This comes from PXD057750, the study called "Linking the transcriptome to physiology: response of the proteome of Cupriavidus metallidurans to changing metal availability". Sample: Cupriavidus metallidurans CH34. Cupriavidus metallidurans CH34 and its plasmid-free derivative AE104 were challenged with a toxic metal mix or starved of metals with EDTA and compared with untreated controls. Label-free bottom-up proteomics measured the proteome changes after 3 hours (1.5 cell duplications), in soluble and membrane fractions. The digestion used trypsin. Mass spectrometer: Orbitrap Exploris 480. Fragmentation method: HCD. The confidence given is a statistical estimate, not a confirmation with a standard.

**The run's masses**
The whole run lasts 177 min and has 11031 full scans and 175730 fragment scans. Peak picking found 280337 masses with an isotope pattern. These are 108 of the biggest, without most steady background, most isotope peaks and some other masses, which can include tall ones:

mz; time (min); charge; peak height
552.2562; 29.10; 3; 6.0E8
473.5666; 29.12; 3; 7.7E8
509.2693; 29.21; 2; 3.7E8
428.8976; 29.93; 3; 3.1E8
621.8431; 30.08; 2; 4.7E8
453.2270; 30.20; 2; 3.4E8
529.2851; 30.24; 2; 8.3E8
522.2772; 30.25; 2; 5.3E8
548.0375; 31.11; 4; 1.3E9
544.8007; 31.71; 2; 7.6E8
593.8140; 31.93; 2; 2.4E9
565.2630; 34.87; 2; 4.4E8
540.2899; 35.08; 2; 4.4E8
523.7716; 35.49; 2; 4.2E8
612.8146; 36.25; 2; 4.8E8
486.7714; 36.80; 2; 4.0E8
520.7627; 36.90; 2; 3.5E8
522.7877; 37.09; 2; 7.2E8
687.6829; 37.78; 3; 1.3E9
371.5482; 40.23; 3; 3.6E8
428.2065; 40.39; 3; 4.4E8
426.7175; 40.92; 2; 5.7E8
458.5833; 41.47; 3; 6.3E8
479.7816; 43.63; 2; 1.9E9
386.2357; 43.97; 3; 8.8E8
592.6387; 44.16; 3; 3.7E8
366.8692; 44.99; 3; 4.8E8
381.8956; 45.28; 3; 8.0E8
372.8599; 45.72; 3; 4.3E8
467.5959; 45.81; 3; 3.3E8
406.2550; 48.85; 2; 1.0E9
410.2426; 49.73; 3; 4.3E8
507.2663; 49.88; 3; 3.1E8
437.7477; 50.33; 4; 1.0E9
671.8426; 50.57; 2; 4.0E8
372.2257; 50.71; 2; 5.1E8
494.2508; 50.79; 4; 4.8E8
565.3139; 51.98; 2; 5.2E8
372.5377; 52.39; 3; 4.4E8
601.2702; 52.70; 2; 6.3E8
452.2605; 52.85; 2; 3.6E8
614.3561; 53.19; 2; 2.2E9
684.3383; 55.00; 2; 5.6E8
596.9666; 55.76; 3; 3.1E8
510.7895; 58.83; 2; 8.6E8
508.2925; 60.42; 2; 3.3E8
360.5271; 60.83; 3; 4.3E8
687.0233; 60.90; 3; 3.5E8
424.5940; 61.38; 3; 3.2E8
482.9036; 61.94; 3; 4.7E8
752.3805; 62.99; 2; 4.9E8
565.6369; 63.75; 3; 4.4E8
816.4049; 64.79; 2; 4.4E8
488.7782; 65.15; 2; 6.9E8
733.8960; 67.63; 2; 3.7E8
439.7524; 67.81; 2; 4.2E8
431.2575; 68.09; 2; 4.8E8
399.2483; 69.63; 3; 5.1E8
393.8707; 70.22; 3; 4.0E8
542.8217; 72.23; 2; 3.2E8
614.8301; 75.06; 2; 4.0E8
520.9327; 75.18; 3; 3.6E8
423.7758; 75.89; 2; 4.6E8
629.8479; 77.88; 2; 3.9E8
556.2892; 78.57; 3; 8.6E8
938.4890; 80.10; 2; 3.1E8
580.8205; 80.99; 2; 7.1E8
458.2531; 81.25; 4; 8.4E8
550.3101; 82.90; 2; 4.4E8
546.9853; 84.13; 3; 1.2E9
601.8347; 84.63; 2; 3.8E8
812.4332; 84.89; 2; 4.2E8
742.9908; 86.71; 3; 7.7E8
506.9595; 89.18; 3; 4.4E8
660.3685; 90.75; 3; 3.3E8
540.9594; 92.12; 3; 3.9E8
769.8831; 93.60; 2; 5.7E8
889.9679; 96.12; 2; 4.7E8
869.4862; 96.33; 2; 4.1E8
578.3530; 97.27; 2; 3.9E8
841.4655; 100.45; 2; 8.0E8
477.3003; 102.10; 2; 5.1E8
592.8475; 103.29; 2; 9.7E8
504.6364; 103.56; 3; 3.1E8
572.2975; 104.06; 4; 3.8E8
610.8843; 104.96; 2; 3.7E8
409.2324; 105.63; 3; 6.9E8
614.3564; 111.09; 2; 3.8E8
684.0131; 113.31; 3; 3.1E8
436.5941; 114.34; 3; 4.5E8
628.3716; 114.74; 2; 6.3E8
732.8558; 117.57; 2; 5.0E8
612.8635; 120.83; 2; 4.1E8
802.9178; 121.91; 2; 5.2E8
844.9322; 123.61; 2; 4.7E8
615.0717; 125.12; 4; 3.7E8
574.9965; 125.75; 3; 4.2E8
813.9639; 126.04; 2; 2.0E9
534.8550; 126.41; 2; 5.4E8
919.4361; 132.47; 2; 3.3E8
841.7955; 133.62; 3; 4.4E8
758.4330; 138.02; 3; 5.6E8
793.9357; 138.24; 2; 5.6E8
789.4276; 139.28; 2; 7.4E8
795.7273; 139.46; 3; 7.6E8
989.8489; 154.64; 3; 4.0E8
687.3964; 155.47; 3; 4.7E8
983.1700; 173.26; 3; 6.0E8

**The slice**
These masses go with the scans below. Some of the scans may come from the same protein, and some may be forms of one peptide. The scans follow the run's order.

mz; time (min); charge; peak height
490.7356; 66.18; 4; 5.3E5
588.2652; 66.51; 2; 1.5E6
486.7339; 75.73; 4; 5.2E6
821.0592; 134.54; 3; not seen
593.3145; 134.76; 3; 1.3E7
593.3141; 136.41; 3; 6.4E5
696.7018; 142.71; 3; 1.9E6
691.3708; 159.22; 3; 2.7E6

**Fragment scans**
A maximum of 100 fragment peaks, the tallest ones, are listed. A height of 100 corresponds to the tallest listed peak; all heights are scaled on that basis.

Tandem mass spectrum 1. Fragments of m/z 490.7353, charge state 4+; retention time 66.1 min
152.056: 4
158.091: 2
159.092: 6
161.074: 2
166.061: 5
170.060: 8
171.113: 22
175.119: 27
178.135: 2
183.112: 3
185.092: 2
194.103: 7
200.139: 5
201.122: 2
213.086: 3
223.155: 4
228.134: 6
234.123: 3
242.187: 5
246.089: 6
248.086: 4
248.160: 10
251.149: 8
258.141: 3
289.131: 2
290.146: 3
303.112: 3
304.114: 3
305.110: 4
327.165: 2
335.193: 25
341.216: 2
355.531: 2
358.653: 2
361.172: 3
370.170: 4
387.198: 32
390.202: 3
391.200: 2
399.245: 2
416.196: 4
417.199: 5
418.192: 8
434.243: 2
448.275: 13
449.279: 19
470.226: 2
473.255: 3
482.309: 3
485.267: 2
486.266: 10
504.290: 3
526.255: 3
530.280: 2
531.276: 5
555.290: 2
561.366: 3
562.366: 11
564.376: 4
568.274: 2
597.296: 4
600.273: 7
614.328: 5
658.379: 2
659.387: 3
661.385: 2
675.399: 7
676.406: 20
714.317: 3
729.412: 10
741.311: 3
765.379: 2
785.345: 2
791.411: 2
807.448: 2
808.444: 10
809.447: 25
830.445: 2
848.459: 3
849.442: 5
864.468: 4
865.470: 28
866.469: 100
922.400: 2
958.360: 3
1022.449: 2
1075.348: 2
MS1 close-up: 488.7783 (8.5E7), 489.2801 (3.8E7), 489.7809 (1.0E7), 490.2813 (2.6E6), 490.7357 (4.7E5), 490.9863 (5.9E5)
Best hit: IKPM[+15.9949]HPDFC[+57.0215]GFQVPDR 0.90
From: Hypoxanthine phosphoribosyltransferase (hpt, Q1LIQ9)
Explained peaks: 158.091 [y1-NH3], 175.119 [y1], 194.103 [y3^2], 242.187 [b2], 290.146 [y2], 370.170 [y3-NH3], 387.198 [y3], 597.296 [y5-NH3], 600.273 [b10^2], 614.328 [y5]

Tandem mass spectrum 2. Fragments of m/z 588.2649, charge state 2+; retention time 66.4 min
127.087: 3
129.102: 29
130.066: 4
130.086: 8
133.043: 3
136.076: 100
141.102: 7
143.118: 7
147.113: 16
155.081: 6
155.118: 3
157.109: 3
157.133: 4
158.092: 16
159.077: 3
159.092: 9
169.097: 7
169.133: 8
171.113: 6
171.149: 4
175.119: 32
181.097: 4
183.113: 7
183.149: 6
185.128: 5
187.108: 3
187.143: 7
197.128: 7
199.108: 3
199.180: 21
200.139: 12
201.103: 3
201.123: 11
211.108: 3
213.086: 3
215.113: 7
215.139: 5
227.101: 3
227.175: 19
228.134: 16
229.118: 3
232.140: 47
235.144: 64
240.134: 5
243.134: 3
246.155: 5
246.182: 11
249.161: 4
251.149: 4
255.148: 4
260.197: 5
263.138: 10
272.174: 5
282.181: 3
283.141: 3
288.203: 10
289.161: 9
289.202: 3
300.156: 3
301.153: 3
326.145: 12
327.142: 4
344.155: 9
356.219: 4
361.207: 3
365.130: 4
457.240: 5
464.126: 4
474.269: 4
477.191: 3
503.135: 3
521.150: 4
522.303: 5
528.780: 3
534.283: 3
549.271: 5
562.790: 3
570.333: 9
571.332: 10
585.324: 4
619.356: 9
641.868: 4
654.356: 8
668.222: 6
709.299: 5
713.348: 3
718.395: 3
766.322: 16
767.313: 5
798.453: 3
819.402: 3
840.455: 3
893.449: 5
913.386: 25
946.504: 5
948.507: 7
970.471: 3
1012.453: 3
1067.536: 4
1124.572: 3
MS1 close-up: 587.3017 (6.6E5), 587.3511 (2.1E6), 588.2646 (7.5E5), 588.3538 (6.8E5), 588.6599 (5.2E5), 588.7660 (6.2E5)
Best hit: YVFGC[+57.0215]GMDVK 0.99
From: Hypoxanthine phosphoribosyltransferase (hpt, Q1LIQ9)
Explained peaks: 129.102 [y1-H2O], 130.086 [y1-NH3], 133.043 [Imm-C(cam)], 136.076 [Imm-Y], 147.113 [y1], 235.144 [a2], 246.182 [y2], 263.138 [b2], 361.207 [y3], 365.130 [internal FGC[+57.0215]], 464.126 [internal C[+57.0215]GMD], 549.271 [y5], 709.299 [y6], 766.322 [y7], 913.386 [y8], 1012.453 [y9]

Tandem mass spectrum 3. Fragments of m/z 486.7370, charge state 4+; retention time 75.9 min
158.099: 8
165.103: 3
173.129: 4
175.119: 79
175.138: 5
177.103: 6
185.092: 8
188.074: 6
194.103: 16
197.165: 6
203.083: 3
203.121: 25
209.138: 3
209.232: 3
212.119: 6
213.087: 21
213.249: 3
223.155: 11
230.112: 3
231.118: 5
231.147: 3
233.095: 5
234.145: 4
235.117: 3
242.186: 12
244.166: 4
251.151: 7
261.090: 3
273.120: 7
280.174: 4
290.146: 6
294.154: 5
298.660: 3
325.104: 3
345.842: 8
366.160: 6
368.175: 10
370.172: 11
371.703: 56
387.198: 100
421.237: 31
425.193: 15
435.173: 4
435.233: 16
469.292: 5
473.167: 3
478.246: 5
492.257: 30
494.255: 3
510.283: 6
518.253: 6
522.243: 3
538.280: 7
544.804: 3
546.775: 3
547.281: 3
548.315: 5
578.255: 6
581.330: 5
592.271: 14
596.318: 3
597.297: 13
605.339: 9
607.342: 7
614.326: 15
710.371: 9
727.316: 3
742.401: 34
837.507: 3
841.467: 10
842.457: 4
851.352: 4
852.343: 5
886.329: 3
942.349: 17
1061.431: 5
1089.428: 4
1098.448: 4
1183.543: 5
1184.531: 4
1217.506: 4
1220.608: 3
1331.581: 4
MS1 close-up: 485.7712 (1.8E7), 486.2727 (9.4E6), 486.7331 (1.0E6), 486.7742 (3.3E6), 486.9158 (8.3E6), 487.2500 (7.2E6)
Compared with scan 1, the neutral mass is about 15.99 Da lighter. The peaks in common include scan 1's b2, y1, y2, y3, y3^2 and y5. Moved by the same mass, divided by the ion's charge: scan 1's b10^2 to 592.271.
Best hit: IKPMHPDFC[+57.0215]GFQVPDR 0.90
From: Hypoxanthine phosphoribosyltransferase (hpt, Q1LIQ9)
Explained peaks: 175.119 [y1], 194.103 [y3^2], 242.186 [b2], 273.120 [y2-NH3], 290.146 [y2], 298.660 [y5-H2O^2], 366.160 [internal PMH], 370.172 [y3-NH3], 387.198 [y3], 494.255 [internal KPMH], 592.271 [b10^2], 596.318 [y5-H2O], 597.297 [y5-NH3], 607.342 [b5], 614.326 [y5], 1183.543 [b10]

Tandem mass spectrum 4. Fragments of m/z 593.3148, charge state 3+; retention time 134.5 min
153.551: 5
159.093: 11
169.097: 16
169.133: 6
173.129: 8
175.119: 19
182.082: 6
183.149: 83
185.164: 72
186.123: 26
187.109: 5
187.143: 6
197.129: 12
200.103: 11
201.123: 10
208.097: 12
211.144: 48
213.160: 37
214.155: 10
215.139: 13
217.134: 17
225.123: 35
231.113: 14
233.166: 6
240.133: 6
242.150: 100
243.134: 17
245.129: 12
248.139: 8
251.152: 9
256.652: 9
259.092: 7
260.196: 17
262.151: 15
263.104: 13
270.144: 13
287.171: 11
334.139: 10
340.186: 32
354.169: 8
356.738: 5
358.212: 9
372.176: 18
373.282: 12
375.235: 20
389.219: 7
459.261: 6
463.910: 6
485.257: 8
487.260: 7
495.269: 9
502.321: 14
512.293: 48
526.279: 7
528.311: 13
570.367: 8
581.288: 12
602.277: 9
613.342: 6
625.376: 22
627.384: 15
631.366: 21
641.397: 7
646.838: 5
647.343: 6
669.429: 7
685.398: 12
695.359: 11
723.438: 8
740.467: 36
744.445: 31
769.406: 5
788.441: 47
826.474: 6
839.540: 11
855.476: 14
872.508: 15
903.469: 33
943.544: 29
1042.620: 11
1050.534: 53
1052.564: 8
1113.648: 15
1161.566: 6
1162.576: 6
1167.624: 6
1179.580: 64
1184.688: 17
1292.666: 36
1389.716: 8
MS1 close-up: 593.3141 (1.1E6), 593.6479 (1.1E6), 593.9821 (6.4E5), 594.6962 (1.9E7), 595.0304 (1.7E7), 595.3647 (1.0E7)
Best hit: LQFPLEFDYIHLSR 0.99
From: Hypoxanthine phosphoribosyltransferase (hpt, Q1LIQ9)
Explained peaks: 175.119 [y1], 214.155 [a2], 225.123 [b2-NH3], 242.150 [b2], 248.139 [y4-NH3^2], 256.652 [y4^2], 262.151 [y2], 340.186 [internal PLE], 358.212 [y3-NH3], 375.235 [y3], 389.219 [b3], 463.910 [y11^3], 495.269 [y4-NH3], 512.293 [y4], 581.288 [y9-H2O^2], 625.376 [y5], 646.838 [y10^2], 647.343 [y10^2 13C], 695.359 [y11^2], 788.441 [y6], 903.469 [y7], 1050.534 [y8], 1161.566 [y9-H2O], 1162.576 [y9-H2O 13C], 1179.580 [y9], 1292.666 [y10], 1389.716 [y11]

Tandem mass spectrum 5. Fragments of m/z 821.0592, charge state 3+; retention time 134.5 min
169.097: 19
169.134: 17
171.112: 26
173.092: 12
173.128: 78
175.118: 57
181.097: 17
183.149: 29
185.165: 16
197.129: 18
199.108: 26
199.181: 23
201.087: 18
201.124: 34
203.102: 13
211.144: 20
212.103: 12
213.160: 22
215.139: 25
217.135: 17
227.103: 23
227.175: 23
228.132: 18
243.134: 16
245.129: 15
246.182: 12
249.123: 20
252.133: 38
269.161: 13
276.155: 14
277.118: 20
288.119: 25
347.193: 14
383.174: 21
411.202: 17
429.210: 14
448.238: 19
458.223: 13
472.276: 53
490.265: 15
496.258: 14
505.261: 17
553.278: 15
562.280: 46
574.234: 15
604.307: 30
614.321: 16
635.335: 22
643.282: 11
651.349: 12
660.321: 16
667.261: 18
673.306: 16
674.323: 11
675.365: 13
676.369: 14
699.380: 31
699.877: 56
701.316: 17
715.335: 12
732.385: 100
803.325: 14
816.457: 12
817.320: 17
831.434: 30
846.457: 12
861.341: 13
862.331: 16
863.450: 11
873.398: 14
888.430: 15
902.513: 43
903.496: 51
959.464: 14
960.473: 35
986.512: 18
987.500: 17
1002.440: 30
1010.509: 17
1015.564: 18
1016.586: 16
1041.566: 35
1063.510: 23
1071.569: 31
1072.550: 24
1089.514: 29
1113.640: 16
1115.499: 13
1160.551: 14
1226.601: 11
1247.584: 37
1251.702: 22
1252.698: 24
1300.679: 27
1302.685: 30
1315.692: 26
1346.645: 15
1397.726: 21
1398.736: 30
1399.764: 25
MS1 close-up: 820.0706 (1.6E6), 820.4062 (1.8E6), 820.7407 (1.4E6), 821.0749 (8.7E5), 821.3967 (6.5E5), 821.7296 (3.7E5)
Best hit: ELWLDSEEIVSAEEVQNSLDR 0.99
From: Hypoxanthine phosphoribosyltransferase (hpt, Q1LIQ9)
Explained peaks: 175.118 [y1], 215.139 [a2], 243.134 [b2], 411.202 [b3-H2O], 429.210 [b3], 490.265 [y4], 604.307 [y5], 715.335 [y6-NH3], 831.434 [y7], 873.398 [b7], 960.473 [y8], 1002.440 [b8], 1089.514 [y9], 1160.551 [y10], 1247.584 [y11], 1346.645 [y12]
Probably co-isolated: TVPTMGAGWC[+57.0215]PPGMLGIGIGGTAEK, 3+, precursor 820.07. Ions: 201.124 [b2], 276.155 [y2], 347.193 [y3], 448.238 [y4], 505.261 [y5], 562.280 [y6], 675.365 [y7], 732.385 [y8]

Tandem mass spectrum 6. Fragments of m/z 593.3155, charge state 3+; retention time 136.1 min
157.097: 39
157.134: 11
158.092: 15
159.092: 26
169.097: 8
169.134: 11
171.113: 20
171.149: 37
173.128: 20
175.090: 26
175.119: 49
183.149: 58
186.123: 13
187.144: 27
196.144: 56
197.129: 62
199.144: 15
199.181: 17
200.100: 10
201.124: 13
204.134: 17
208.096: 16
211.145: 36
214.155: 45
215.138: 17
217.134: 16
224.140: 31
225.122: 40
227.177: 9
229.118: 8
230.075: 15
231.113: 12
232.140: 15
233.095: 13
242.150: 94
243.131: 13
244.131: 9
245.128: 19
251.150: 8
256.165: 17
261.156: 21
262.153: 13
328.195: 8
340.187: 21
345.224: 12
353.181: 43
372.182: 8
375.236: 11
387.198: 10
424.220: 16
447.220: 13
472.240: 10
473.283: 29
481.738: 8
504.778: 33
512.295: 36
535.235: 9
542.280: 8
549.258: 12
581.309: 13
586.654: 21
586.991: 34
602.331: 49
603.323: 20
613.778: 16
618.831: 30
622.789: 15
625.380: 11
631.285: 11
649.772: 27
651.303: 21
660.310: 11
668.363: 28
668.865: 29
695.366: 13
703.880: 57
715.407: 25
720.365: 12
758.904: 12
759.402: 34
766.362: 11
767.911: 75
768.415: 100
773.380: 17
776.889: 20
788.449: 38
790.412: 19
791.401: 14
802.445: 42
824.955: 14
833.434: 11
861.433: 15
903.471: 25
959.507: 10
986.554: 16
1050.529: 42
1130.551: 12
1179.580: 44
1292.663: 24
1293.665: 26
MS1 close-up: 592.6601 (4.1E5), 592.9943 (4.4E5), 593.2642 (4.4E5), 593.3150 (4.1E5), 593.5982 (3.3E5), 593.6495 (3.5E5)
The same precursor as scan 4, but 2 min later. The peaks in common include scan 4's y4, y5, y6, y7, y8, y9, y10 and y11^2.
Best hit: LQFPLEFDYIHLSR 0.99
From: Hypoxanthine phosphoribosyltransferase (hpt, Q1LIQ9)
Explained peaks: 158.092 [y1-NH3], 175.119 [y1], 214.155 [a2], 224.140 [b2-H2O], 225.122 [b2-NH3], 242.150 [b2], 245.128 [y2-NH3], 262.153 [y2], 340.187 [internal PLE], 375.236 [y3], 512.295 [y4], 625.380 [y5], 695.366 [y11^2], 758.904 [b12^2], 788.449 [y6], 903.471 [y7], 1050.529 [y8], 1179.580 [y9], 1292.663 [y10], 1293.665 [y10 13C]

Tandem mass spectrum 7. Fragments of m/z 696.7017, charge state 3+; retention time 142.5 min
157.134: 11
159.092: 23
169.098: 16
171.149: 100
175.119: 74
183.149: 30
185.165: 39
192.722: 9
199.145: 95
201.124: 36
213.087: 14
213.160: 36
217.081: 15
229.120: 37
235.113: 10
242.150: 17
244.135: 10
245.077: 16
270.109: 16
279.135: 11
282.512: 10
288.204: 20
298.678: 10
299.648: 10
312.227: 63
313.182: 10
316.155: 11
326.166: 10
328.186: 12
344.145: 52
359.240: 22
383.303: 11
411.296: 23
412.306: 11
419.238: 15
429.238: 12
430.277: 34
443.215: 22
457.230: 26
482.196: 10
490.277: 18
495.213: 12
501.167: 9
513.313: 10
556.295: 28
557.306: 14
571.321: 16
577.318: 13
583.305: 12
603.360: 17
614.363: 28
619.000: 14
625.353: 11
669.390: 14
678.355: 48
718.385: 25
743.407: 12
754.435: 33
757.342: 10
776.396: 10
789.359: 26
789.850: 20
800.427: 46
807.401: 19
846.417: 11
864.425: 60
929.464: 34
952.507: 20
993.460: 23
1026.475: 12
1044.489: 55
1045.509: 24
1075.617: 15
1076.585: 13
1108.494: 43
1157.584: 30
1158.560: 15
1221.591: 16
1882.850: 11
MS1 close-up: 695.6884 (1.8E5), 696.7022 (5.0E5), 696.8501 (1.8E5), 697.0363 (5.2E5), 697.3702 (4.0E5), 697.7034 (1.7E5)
Best hit: VVLVLDDILDEGETM[+15.9949]AAIR 0.99
From: Hypoxanthine phosphoribosyltransferase (hpt, Q1LIQ9)
Explained peaks: 171.149 [a2], 175.119 [y1], 199.145 [b2], 288.204 [y2], 312.227 [b3], 328.186 [internal VLD], 344.145 [internal LDD], 359.240 [y3], 383.303 [a4], 411.296 [b4], 430.277 [y4], 443.215 [internal VLDD], 457.230 [internal LDDI], 513.313 [y5-CH4SO], 577.318 [y5], 614.363 [y6-CH4SO], 678.355 [y6], 743.407 [y7-CH4SO], 754.435 [b7], 800.427 [y8-CH4SO], 807.401 [y7], 846.417 [y8-H2O], 864.425 [y8], 929.464 [y9-CH4SO], 993.460 [y9], 1044.489 [y10-CH4SO], 1108.494 [y10], 1157.584 [y11-CH4SO], 1221.591 [y11]

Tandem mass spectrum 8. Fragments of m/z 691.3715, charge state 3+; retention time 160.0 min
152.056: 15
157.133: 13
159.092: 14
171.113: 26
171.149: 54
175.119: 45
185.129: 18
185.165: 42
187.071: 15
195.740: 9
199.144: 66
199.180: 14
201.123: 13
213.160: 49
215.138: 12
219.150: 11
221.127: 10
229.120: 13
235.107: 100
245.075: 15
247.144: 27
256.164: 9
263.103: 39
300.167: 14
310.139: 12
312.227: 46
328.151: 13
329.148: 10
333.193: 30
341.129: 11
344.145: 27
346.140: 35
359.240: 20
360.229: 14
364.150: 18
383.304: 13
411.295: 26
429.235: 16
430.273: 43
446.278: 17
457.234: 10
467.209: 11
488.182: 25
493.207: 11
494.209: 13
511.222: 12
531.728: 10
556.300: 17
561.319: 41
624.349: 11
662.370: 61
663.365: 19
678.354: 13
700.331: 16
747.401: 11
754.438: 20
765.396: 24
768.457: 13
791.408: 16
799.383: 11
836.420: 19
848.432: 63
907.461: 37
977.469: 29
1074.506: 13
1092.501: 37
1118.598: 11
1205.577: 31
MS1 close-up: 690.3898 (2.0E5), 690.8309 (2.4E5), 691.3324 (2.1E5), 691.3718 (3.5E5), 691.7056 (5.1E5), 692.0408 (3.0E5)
Against scan 7, the neutral mass is about 15.99 Da lighter. The peaks in common include scan 7's b2, b3, b4, b7, y1, y3 and y4. Moved by the same mass: scan 7's y5 to 561.319, y6 to 662.370, y7 to 791.408, y8 to 848.432, y9 to 977.469.
Best hit: VVLVLDDILDEGETMAAIR 0.99
From: Hypoxanthine phosphoribosyltransferase (hpt, Q1LIQ9)
Explained peaks: 171.149 [a2], 175.119 [y1], 199.144 [b2], 256.164 [internal AAI], 312.227 [b3], 344.145 [internal LDD], 359.240 [y3], 383.304 [a4], 411.295 [b4], 430.273 [y4], 561.319 [y5], 662.370 [y6], 754.438 [b7], 791.408 [y7], 848.432 [y8], 977.469 [y9], 1074.506 [y10-H2O], 1092.501 [y10], 1205.577 [y11]

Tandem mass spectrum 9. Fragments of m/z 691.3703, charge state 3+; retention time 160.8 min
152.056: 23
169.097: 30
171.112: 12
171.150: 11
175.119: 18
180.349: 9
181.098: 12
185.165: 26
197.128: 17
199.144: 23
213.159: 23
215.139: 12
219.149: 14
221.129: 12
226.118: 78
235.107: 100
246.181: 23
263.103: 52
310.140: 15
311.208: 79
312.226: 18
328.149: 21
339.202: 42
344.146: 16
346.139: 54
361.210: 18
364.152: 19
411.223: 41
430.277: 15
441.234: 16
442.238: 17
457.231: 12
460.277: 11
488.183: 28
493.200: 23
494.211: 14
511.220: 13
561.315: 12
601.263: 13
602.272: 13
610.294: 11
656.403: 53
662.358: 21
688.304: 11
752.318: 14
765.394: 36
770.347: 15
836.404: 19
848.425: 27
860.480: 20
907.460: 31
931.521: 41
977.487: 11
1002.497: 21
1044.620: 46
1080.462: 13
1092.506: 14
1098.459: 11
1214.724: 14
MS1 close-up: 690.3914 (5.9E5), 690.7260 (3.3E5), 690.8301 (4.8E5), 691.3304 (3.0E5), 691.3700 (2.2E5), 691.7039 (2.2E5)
The same precursor as scan 8. Shared peaks include that scan's b2, b3, y1, y4, y5, y6, y8 and y10.
Best hit: VVLVLDDILDEGETMAAIR 0.90
From: Hypoxanthine phosphoribosyltransferase (hpt, Q1LIQ9)
Explained peaks: 171.150 [a2], 175.119 [y1], 199.144 [b2], 312.226 [b3], 430.277 [y4], 561.315 [y5], 662.358 [y6], 848.425 [y8], 1092.506 [y10]

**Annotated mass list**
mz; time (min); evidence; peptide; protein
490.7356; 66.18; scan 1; IKPM[+15.9949]HPDFC[+57.0215]GFQVPDR; hpt
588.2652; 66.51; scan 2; YVFGC[+57.0215]GMDVK; hpt
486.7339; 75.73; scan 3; IKPMHPDFC[+57.0215]GFQVPDR; hpt
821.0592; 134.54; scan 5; ELWLDSEEIVSAEEVQNSLDR; hpt
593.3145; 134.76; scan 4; LQFPLEFDYIHLSR; hpt
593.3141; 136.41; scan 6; LQFPLEFDYIHLSR; hpt
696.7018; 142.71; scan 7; VVLVLDDILDEGETM[+15.9949]AAIR; hpt
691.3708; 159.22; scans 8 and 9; VVLVLDDILDEGETMAAIR; hpt

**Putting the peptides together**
- Scans 1, 2, 3, 4, 5, 6, 7, 8 and 9: 5 peptides of Hypoxanthine phosphoribosyltransferase (hpt, Q1LIQ9). These scans cover residues 9-29, 63-76, 100-118 and 142-167 of its 180 residues.